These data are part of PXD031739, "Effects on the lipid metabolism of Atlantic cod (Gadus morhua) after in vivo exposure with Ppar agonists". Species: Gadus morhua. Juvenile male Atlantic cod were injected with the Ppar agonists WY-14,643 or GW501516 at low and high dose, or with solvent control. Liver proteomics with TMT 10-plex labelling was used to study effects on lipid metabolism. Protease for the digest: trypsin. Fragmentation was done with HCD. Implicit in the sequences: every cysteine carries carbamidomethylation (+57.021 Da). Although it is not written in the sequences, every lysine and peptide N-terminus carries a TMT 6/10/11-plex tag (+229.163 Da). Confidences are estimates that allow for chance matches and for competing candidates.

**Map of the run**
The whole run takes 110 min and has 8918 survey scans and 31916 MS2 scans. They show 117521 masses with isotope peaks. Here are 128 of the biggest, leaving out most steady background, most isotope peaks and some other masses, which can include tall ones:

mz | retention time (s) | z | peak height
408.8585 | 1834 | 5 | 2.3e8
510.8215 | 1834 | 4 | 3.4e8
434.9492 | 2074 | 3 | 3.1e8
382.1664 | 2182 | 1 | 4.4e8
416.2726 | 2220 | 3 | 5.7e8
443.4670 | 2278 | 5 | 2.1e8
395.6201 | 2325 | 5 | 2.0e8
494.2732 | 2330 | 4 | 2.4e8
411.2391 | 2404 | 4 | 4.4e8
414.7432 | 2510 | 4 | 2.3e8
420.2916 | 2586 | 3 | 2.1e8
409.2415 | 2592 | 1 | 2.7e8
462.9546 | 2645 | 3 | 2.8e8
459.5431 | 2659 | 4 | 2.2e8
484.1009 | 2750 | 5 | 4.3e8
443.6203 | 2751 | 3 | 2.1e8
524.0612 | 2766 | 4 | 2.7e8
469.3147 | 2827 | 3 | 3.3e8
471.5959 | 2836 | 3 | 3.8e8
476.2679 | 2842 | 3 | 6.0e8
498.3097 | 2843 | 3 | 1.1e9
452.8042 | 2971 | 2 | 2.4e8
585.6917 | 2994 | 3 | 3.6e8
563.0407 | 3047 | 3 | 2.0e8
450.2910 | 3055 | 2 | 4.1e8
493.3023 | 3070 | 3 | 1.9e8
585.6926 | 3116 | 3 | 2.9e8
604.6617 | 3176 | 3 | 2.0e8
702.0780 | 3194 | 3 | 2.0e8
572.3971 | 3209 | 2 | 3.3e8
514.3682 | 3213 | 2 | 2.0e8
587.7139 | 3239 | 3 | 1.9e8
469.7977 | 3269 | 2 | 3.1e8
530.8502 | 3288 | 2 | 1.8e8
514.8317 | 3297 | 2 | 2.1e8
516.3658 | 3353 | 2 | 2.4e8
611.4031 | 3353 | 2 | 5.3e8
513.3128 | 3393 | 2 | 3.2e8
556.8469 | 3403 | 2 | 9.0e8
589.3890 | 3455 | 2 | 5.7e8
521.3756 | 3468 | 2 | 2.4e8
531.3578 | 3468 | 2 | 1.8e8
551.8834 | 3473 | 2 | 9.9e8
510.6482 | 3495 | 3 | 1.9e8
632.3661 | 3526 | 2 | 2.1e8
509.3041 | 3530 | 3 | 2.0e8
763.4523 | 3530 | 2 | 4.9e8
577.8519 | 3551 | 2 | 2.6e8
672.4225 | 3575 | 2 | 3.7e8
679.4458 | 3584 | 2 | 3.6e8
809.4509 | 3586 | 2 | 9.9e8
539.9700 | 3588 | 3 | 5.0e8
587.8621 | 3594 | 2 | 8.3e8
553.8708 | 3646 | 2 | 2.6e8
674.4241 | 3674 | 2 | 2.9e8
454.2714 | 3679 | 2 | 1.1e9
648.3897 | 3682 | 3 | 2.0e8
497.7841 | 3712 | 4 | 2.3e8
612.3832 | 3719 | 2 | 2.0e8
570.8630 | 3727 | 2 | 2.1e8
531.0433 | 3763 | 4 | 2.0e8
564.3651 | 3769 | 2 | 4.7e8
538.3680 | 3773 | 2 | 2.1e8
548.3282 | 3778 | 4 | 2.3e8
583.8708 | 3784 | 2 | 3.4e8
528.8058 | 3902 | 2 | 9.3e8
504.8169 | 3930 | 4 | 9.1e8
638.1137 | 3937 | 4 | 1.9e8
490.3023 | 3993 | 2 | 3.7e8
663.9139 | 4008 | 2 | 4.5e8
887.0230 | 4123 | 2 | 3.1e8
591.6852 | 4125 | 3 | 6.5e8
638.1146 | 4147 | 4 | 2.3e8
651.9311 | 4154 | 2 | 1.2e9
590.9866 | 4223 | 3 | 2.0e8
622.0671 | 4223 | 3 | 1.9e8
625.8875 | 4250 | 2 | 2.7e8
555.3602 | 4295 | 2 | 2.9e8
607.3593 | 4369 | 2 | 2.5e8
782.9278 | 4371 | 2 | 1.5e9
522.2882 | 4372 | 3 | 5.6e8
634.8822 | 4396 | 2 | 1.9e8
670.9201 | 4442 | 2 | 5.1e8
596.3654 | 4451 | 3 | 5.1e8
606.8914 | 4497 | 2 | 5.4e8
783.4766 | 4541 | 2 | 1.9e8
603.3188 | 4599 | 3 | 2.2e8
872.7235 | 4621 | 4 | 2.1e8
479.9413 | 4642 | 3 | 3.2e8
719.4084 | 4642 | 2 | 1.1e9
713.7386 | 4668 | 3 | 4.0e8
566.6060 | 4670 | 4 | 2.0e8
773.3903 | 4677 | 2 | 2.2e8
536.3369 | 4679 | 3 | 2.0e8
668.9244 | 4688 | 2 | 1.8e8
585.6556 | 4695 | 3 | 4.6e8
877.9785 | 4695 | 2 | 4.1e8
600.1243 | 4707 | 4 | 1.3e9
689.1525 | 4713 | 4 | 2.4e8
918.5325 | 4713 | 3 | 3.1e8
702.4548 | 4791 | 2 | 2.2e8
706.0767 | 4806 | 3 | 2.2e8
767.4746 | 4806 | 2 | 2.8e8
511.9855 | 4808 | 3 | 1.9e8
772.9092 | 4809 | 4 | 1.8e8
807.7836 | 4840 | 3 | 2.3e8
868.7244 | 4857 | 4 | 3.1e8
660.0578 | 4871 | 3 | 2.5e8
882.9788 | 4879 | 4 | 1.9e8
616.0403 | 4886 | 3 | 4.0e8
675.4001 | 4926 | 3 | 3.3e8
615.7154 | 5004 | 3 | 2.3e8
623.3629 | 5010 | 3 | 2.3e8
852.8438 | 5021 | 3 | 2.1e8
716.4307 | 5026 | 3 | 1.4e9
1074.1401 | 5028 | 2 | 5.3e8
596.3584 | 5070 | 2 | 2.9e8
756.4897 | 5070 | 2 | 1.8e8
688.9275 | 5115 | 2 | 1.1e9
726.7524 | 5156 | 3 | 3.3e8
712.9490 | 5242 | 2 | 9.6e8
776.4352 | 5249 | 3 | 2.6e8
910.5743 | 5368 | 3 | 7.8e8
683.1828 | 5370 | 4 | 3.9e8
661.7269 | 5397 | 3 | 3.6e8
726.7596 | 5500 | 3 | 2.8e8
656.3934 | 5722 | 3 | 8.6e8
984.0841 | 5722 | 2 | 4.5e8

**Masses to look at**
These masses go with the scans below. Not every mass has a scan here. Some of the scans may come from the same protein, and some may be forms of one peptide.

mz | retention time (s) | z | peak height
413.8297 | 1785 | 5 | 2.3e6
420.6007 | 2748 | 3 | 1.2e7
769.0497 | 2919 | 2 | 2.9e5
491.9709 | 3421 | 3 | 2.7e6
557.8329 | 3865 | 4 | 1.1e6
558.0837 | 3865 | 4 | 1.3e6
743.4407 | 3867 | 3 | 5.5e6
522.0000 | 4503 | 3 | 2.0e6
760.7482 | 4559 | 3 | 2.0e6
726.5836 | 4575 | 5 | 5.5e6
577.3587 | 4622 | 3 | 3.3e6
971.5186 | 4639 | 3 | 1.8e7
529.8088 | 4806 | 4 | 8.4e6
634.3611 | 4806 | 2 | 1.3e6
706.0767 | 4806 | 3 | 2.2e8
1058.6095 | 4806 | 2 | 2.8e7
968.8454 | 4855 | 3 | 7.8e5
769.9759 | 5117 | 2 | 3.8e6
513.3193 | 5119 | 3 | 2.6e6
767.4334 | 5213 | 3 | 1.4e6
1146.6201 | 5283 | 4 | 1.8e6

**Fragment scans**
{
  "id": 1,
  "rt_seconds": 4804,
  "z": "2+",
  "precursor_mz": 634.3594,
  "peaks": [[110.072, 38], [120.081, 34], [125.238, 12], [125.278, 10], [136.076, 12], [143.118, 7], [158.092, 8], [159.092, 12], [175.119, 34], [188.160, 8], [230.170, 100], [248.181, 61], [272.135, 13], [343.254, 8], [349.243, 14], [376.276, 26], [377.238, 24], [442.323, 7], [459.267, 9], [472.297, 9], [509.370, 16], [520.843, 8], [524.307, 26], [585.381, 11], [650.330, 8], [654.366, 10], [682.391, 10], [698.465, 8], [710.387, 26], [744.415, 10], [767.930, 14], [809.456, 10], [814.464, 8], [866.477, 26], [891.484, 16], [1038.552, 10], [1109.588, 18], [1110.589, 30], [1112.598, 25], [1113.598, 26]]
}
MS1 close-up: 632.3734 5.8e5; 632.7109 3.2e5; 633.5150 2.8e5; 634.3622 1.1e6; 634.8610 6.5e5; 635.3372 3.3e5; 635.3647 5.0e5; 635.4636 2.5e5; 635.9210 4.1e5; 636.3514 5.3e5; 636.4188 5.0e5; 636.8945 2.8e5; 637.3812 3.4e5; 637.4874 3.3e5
Putative peptide: FFWVGLNR
Match probability: 99%
From: Lymphocyte antigen 75 (LY75, A0A8C5FVC8)
Labelled peaks:
- immonium F, 120.08
- y1-NH3+, 158.09
- immonium W, 159.09
- y1+, 175.12
- whole tag, 230.17
- y2-NH3+, 272.14
- a1+, 349.24
- b1+, 377.24
- y4+, 459.27
- b2+, 524.31
- a3+, 682.39
- b3+, 710.39
- y6+, 744.42
- b4+, 809.46
- b5+, 866.48
- y7+, 891.48

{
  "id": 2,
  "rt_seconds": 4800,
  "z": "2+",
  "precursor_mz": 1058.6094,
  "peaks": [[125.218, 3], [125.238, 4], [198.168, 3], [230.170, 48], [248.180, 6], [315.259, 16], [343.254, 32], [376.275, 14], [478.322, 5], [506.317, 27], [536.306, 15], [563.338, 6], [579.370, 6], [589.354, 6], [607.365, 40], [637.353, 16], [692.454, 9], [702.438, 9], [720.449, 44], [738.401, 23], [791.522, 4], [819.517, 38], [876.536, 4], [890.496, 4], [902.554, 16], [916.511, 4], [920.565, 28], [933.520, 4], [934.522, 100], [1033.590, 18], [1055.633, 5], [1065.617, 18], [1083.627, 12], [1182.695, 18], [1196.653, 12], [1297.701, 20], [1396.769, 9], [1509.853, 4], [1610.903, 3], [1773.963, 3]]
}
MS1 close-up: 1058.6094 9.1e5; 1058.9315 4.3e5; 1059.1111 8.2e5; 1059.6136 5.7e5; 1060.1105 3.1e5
Putative peptide: LYTLVTYVPVTTCK
Match probability: 99%
From: Large ribosomal subunit protein eL31 (rpl31, A0A8C4Z1Q6)
Labelled peaks:
- whole tag, 230.17
- a1+, 315.26
- b1+, 343.25
- y1+, 376.28
- a2+, 478.32
- b2+, 506.32
- y2+, 536.31
- a3+, 579.37
- b3-H2O+, 589.35
- b3+, 607.37
- y3+, 637.35
- a4+, 692.45
- b4-H2O+, 702.44
- b4+, 720.45
- y4+, 738.40
- a5+, 791.52
- b5+, 819.52
- b6-H2O+, 902.55
- y6-H2O+, 916.51
- b6+, 920.57
- y6+, 934.52
- y7+, 1033.59
- a7+, 1055.63
- b7-H2O+, 1065.62
- b7+, 1083.63
- b8+, 1182.70
- y8+, 1196.65
- y9+, 1297.70
- y10+, 1396.77
- y11+, 1509.85
- y12+, 1610.90
- y13+, 1773.96

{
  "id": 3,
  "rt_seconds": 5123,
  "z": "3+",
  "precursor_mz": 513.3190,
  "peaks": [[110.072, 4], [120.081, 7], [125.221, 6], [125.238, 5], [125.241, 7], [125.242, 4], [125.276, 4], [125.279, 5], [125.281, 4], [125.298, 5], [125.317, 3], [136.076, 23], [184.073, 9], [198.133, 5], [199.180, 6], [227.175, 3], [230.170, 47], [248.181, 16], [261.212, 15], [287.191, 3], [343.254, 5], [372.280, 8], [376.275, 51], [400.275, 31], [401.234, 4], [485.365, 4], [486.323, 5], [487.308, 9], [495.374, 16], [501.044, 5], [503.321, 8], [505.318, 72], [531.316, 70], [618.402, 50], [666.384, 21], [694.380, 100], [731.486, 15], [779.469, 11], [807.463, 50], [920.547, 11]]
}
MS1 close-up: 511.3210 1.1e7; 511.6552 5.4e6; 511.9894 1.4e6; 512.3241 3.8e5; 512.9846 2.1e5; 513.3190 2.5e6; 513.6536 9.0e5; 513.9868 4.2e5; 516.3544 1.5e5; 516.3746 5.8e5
Putative peptide: GLMYLLLEK
Match probability: 99%
From: Deoxyribonuclease-2-alpha (dnase2, A0A8C5A5M0)
Labelled peaks:
- immonium Y, 136.08
- LL-CO internal, 199.18
- LL internal, 227.18
- whole tag, 230.17
- b1+, 287.19
- a2+, 372.28
- y1+, 376.28
- b2+, 400.28
- y2-H2O+, 487.31
- a3+, 503.32
- y2+, 505.32
- b3+, 531.32
- y3+, 618.40
- a4+, 666.38
- b4+, 694.38
- y4+, 731.49
- a5+, 779.47
- b5+, 807.46
- b6+, 920.55

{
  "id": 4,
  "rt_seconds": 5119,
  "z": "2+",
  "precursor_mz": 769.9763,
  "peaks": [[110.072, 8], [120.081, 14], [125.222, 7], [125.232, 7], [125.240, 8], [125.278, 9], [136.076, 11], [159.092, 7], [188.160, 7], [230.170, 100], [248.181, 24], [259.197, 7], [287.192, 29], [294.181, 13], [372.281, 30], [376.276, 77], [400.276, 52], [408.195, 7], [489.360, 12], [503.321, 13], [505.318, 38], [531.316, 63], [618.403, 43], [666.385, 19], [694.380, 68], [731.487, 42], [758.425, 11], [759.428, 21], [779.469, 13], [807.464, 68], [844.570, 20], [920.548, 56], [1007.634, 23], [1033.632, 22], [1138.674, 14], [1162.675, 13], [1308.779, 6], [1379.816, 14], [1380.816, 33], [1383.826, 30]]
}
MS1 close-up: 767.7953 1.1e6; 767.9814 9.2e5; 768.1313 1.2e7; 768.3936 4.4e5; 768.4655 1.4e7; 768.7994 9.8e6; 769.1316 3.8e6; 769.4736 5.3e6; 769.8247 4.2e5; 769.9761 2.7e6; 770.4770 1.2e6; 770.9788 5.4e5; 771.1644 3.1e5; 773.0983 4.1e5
Putative peptide: GLMYLLLEK with an M+1 precursor
Match probability: 99%
From: Deoxyribonuclease-2-alpha (dnase2, A0A8C5A5M0)
Labelled peaks:
- immonium Y, 136.08
- whole tag, 230.17
- a1+, 259.20
- b1+, 287.19
- a2+, 372.28
- y1+, 376.28
- b2+, 400.28
- LMY internal, 408.20
- a3+, 503.32
- y2+, 505.32
- b3+, 531.32
- y3+, 618.40
- a4+, 666.39
- b4+, 694.38
- y4+, 731.49
- a5+, 779.47
- b5+, 807.46
- y5+, 844.57
- b6+, 920.55
- y6+, 1007.63
- b7+, 1033.63
- y7+, 1138.67
- b8+, 1162.68

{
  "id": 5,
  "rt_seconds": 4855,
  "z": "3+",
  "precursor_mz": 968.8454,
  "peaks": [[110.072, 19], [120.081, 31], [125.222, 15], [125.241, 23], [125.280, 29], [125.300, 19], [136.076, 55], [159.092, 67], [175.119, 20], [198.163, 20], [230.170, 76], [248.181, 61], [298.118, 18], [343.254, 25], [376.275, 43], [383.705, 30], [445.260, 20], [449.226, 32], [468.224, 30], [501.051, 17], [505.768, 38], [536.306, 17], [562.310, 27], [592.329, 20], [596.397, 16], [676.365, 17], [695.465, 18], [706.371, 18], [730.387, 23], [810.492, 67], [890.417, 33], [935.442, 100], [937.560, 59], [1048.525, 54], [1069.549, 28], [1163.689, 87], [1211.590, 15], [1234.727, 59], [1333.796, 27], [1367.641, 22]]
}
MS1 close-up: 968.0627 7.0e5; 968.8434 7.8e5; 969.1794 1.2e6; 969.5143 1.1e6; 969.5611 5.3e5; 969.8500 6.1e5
Putative peptide: GSAFNNDLYSSWVAPTLQSHLLVR
Match probability: 90%
From: Deoxyribonuclease-2-alpha (dnase2, A0A8C5A5M0)
Labelled peaks:
- immonium H, 110.07
- immonium F, 120.08
- immonium Y, 136.08
- immonium W, 159.09
- y1+, 175.12
- whole tag, 230.17
- b3+, 445.26
- b4+, 592.33
- b5+, 706.37
- b7+, 935.44
- b8+, 1048.53
- y10+, 1163.69
- b9+, 1211.59
- y11+, 1234.73
- y12+, 1333.80
- b11-H2O+, 1367.64

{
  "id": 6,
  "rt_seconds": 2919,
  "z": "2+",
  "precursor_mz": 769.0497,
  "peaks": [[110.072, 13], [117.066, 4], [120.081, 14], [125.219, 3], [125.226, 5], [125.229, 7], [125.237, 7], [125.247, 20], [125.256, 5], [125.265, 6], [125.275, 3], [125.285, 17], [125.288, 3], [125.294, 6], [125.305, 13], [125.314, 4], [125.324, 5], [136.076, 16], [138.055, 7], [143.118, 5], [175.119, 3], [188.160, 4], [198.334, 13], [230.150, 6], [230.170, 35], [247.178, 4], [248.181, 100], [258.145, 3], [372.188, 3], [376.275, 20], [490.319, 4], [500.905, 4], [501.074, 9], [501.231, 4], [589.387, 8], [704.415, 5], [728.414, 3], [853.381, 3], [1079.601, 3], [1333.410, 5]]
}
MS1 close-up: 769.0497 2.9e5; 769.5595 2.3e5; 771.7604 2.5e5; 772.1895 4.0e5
Putative peptide: no peptide assigned

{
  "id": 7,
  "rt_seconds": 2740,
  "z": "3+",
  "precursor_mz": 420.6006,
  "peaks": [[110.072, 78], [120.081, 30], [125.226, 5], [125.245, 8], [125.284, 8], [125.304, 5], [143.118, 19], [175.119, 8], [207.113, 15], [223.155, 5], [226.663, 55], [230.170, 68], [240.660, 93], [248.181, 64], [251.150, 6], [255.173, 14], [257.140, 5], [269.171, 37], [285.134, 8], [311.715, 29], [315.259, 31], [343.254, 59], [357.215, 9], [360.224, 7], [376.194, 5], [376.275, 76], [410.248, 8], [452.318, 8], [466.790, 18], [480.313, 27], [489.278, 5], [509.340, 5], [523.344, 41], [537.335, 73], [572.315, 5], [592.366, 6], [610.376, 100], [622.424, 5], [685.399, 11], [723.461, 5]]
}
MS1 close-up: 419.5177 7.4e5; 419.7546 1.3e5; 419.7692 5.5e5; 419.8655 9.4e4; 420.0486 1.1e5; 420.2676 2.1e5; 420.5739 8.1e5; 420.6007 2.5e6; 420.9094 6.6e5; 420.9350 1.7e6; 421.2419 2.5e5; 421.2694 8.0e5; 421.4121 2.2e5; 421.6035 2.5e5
Putative peptide: IHGISFK
Match probability: 99%
From: Large ribosomal subunit protein eL31 (rpl31, A0A8C4Z1Q6)
Labelled peaks:
- immonium H, 110.07
- immonium F, 120.08
- whole tag, 230.17
- b2++, 240.66
- b3++, 269.17
- a1+, 315.26
- b1+, 343.25
- b5-H2O++, 360.22
- y1+, 376.28
- a2+, 452.32
- b2+, 480.31
- a3+, 509.34
- y2+, 523.34
- b3+, 537.34
- y3-H2O+, 592.37
- y3+, 610.38
- y4+, 723.46

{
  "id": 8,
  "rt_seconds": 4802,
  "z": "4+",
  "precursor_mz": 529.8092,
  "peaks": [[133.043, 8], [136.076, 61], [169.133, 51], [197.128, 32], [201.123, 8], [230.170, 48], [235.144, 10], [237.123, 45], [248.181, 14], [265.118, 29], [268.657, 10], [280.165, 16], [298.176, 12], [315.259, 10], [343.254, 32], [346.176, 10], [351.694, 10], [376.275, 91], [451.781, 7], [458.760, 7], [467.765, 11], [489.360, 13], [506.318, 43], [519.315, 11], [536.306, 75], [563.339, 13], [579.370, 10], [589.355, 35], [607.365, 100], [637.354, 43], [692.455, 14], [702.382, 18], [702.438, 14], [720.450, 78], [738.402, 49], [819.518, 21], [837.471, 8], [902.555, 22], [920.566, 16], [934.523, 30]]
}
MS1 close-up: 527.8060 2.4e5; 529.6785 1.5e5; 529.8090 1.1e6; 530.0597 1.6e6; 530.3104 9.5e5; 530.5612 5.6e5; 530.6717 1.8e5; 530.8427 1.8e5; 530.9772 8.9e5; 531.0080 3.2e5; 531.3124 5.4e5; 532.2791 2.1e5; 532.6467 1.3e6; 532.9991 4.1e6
Same neutral mass as scan 2, in a different charge state and at about the same time. The peaks in common include that scan's b4+, b5+, b6+, y1+, y2+, y3+, y4+ and y6+.
Putative peptide: LYTLVTYVPVTTCK
Match probability: 99%
From: Large ribosomal subunit protein eL31 (rpl31, A0A8C4Z1Q6)
Labelled peaks:
- immonium C(cam), 133.04
- immonium Y, 136.08
- VP-CO internal, 169.13
- VP internal, 197.13
- VT internal, 201.12
- whole tag, 230.17
- YT-CO internal, 237.12
- YT internal, 265.12
- y2++, 268.66
- PVT-H2O internal, 280.17
- PVT internal, 298.18
- a1+, 315.26
- b1+, 343.25
- y1+, 376.28
- y6-H2O++, 458.76
- y6++, 467.77
- b2+, 506.32
- y2+, 536.31
- a3+, 579.37
- b3-H2O+, 589.36
- b3+, 607.37
- y3+, 637.35
- a4+, 692.46
- b4-H2O+, 702.44
- b4+, 720.45
- y4+, 738.40
- b5+, 819.52
- y5+, 837.47
- b6-H2O+, 902.56
- b6+, 920.57
- y6+, 934.52

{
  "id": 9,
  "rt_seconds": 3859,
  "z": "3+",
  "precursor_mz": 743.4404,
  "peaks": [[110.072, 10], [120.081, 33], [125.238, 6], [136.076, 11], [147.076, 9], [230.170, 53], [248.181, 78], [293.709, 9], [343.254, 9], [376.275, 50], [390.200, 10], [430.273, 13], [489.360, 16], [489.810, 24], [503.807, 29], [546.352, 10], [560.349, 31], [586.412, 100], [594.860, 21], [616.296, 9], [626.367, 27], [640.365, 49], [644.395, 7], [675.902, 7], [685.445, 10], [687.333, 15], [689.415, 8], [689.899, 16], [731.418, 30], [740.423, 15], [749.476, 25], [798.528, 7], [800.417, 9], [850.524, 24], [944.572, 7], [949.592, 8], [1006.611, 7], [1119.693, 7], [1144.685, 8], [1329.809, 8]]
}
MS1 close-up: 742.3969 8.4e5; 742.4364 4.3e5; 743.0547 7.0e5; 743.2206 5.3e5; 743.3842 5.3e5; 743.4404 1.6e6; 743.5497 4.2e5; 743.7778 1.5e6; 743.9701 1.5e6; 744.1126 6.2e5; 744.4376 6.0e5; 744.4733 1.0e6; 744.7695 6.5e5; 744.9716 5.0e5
Putative peptide: KGQSFLCVTYPLK
Match probability: 99%
From: Deoxyribonuclease-2-alpha (dnase2, A0A8C5A5M0)
Labelled peaks:
- immonium F, 120.08
- immonium Y, 136.08
- whole tag, 230.17
- y3++, 293.71
- y1+, 376.28
- b4++, 430.27
- y2+, 489.36
- b5++, 503.81
- b6++, 560.35
- y3+, 586.41
- b7++, 640.37
- b8++, 689.90
- b9-H2O++, 731.42
- b9++, 740.42
- y4+, 749.48
- y5+, 850.52
- y6+, 949.59
- b5+, 1006.61
- b6+, 1119.69

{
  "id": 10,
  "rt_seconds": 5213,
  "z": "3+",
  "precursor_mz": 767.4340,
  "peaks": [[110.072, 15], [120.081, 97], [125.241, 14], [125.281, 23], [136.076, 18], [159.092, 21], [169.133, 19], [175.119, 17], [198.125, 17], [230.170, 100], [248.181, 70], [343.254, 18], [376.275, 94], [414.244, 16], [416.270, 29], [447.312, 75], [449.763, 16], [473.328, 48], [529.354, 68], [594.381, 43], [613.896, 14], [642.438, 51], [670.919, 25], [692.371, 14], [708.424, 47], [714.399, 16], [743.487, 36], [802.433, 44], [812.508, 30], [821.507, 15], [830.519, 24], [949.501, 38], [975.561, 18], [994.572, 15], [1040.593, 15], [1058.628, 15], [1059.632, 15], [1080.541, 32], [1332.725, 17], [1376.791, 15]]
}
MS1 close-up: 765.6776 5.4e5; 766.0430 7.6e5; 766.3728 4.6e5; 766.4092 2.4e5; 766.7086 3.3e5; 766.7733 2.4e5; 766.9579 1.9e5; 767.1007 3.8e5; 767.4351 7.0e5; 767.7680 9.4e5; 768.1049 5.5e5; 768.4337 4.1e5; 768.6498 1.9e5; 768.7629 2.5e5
Putative peptide: SVILTSLDGTDFLNFAK with an M+1 precursor
Match probability: 99%
From: Deoxyribonuclease-2-alpha (dnase2, A0A8C5A5M0)
Labelled peaks:
- immonium F, 120.08
- whole tag, 230.17
- y1+, 376.28
- b2+, 416.27
- y2+, 447.31
- b3+, 529.35
- y3+, 594.38
- b4+, 642.44
- y4+, 708.42
- b5+, 743.49
- b6-H2O+, 812.51
- y5+, 821.51
- b6+, 830.52
- b8+, 1058.63
- b8+ 13C, 1059.63

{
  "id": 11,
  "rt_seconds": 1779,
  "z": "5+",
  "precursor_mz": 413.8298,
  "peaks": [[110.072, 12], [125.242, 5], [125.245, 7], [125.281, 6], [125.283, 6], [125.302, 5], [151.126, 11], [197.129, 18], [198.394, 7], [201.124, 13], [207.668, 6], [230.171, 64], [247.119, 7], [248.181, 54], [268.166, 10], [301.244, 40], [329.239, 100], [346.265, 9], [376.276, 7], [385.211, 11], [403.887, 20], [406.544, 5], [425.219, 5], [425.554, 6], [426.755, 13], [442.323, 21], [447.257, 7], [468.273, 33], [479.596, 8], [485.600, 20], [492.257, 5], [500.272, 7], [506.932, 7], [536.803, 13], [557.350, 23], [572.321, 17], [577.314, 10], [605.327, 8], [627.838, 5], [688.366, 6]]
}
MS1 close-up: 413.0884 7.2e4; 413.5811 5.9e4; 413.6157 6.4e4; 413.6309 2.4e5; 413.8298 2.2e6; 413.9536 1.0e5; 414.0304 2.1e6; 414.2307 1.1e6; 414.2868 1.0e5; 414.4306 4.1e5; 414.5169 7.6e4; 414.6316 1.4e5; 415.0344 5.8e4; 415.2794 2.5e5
Putative peptide: not identified

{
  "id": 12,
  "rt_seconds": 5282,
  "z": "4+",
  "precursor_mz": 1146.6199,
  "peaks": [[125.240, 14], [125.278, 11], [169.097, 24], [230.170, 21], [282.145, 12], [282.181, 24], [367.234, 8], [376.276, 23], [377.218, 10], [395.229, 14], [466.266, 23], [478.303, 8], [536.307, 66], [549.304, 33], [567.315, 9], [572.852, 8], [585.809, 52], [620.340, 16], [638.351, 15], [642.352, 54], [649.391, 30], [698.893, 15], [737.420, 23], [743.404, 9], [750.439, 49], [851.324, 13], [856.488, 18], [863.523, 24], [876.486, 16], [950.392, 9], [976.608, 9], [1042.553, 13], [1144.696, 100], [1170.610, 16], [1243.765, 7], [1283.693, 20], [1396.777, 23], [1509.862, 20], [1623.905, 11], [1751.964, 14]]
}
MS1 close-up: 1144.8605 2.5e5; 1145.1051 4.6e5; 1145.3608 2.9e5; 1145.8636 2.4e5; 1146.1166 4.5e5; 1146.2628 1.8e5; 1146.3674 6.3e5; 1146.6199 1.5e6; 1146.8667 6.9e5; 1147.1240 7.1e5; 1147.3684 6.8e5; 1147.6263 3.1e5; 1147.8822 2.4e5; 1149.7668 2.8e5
Putative peptide: HFQTIGEQLLINQPTVYDCDVPPSLATAVPALLTLCK with an M+2 precursor
Match probability: 99%
From: Deoxyribonuclease-2-alpha (dnase2, A0A8C5A5M0)
Labelled peaks:
- PA internal, 169.10
- whole tag, 230.17
- PPS internal, 282.15
- PAL internal, 282.18
- y1+, 376.28
- PPSL internal, 395.23
- PPSLA internal, 466.27
- y2+, 536.31
- PPSLAT internal, 567.32
- y8++, 572.85
- b8++, 585.81
- b3+, 642.35
- y3+, 649.39
- b10++, 698.89
- b4+, 743.40
- y4+, 750.44
- b5+, 856.49
- y5+, 863.52
- b13++, 876.49
- y6+, 976.61
- b7+, 1042.55
- y8+, 1144.70
- b8+, 1170.61
- y9+, 1243.77
- b9+, 1283.69
- b10+, 1396.78
- b11+, 1509.86
- b12+, 1623.91
- b13+, 1751.96

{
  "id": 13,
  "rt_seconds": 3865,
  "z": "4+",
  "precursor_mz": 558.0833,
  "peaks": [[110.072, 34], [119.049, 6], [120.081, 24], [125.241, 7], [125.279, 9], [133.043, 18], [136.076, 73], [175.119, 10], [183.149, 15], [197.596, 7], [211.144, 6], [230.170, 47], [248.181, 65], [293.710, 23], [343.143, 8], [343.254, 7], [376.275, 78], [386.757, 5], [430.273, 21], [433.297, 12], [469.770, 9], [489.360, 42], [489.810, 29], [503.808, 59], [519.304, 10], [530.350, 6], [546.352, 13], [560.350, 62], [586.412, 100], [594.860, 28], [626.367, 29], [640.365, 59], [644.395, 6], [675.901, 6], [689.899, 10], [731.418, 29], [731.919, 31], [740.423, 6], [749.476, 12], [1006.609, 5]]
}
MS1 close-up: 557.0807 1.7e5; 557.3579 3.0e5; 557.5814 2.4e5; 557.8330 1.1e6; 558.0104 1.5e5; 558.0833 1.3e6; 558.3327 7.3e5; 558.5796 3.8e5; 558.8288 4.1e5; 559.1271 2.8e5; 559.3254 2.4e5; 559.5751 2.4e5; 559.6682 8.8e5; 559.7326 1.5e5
Putative peptide: KGQSFLCVTYPLK with an M+1 precursor
Match probability: 99%
From: Deoxyribonuclease-2-alpha (dnase2, A0A8C5A5M0)
Labelled peaks:
- immonium F, 120.08
- immonium C(cam), 133.04
- immonium Y, 136.08
- PL-CO internal, 183.15
- PL internal, 211.14
- whole tag, 230.17
- y3++, 293.71
- y1+, 376.28
- b3++, 386.76
- b4++, 430.27
- y2+, 489.36
- b5++, 503.81
- b6++, 560.35
- y3+, 586.41
- b7++, 640.37
- b8++, 689.90
- b9-H2O++, 731.42
- b9-H2O++ 13C, 731.92
- b9++, 740.42
- y4+, 749.48
- b5+, 1006.61

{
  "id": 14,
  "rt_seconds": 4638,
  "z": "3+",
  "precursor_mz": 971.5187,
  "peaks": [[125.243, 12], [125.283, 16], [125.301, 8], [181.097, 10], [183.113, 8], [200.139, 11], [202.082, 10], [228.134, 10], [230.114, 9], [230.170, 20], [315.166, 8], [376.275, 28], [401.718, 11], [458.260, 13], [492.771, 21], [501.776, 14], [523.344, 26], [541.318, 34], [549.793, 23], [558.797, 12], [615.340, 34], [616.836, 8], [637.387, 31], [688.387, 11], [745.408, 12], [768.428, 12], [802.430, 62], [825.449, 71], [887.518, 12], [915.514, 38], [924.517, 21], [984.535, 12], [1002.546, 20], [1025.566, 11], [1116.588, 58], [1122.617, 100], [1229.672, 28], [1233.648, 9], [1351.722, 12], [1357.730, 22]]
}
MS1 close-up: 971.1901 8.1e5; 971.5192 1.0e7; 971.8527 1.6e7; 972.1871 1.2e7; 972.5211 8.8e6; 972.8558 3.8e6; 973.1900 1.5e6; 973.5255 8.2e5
Putative peptide: none found

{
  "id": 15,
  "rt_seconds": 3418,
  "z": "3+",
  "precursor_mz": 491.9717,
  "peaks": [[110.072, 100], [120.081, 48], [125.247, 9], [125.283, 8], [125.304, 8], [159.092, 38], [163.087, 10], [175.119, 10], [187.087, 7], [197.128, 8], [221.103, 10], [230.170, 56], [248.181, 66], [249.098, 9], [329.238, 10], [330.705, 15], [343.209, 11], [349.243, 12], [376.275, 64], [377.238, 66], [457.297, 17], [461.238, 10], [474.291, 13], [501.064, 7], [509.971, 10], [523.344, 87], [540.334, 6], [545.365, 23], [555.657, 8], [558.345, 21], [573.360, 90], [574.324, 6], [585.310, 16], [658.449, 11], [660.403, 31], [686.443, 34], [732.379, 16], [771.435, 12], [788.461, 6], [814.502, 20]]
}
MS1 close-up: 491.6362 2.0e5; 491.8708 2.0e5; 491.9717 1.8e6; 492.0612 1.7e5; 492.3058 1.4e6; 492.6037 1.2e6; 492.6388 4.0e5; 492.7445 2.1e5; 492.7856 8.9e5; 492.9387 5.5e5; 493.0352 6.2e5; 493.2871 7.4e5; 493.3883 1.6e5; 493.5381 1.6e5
Putative peptide: FPVIQHFK
Match probability: 99%
From: Serine/threonine-protein phosphatase 2A activator (PTPA, A0A8C5B2F3)
Labelled peaks:
- immonium H, 110.07
- immonium F, 120.08
- PV internal, 197.13
- whole tag, 230.17
- y3++, 330.71
- a1+, 349.24
- y1+, 376.28
- b1+, 377.24
- b2+, 474.29
- y2+, 523.34
- a3+, 545.37
- b3+, 573.36
- a4+, 658.45
- y3+, 660.40
- b4+, 686.44
- y4-NH3+, 771.44
- y4+, 788.46
- b5+, 814.50

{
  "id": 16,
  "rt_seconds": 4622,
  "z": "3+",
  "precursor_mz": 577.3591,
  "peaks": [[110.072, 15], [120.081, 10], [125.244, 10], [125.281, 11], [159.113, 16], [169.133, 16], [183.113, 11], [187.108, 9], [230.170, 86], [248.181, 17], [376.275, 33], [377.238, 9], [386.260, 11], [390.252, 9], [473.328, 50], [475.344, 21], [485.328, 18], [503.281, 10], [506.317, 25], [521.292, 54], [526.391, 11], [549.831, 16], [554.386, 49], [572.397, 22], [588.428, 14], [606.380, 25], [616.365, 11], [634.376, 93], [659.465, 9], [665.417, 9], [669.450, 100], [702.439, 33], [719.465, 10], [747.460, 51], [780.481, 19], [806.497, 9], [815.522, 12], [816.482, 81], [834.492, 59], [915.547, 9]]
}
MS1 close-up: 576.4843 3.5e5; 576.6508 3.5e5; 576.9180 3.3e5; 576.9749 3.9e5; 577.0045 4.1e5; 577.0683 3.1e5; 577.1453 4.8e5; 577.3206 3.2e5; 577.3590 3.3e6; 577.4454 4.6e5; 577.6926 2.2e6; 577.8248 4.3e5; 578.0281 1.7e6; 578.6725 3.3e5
Putative peptide: FGSLLSVQPVKP
Match probability: 99%
From: Serine/threonine-protein phosphatase 2A activator (PTPA, A0A8C5B2F3)
Labelled peaks:
- immonium F, 120.08
- SV-CO internal, 159.11
- SV internal, 187.11
- whole tag, 230.17
- b1+, 377.24
- y2+, 473.33
- b3-H2O+, 503.28
- b3+, 521.29
- y3-H2O+, 554.39
- y3+, 572.40
- a4+, 606.38
- b4-H2O+, 616.37
- b4+, 634.38
- y4+, 669.45
- a5+, 719.47
- b5+, 747.46
- y5-NH3+, 780.48
- a6+, 806.50
- b6-H2O+, 816.48
- b6+, 834.49
- b7-H2O+, 915.55
Looks chimeric with: LYPVIQQALVK, 3+, precursor 577.37. Ions: y1+ 376.28, y2+ 475.34, b2+ 506.32, y3+ 588.43, y4+ 659.47, b4+ 702.44, b5+ 815.52

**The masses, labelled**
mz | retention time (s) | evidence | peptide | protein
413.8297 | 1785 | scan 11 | no label | -
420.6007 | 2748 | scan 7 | IHGISFK | rpl31
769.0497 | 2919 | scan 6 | no label | -
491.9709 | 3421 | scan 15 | FPVIQHFK | PTPA
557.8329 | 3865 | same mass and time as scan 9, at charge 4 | KGQSFLCVTYPLK | dnase2
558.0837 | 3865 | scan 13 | KGQSFLCVTYPLK with an M+1 precursor | dnase2
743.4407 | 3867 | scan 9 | KGQSFLCVTYPLK | dnase2
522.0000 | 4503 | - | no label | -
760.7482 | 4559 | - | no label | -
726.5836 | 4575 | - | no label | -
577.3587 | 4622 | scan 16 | FGSLLSVQPVKP | PTPA
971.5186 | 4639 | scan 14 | no label | -
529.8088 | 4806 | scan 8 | LYTLVTYVPVTTCK | rpl31
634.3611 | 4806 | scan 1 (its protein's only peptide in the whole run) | FFWVGLNR | LY75 (rests on one peptide)
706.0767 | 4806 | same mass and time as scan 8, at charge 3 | LYTLVTYVPVTTCK | rpl31
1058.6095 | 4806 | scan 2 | LYTLVTYVPVTTCK | rpl31
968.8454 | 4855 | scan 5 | GSAFNNDLYSSWVAPTLQSHLLVR | dnase2
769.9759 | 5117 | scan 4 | GLMYLLLEK with an M+1 precursor | dnase2
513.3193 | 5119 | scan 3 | GLMYLLLEK | dnase2
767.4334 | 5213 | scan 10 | SVILTSLDGTDFLNFAK with an M+1 precursor | dnase2
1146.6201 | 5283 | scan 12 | HFQTIGEQLLINQPTVYDCDVPPSLATAVPALLTLCK with an M+2 precursor | dnase2

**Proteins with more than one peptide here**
- Scans 2, 7 and 8: 2 peptides of Large ribosomal subunit protein eL31 (rpl31, A0A8C4Z1Q6). These scans cover residues 33-39 and 102-115 of its 125 residues.
- Scans 3, 4, 5, 9, 10, 12 and 13: 5 peptides of Deoxyribonuclease-2-alpha (dnase2, A0A8C5A5M0). These scans cover residues 73-81, 181-230 and 249-289 of its 406 residues.
- Scans 15 and 16: 2 peptides of Serine/threonine-protein phosphatase 2A activator (PTPA, A0A8C5B2F3). These scans cover residues 307-326 of its 326 residues.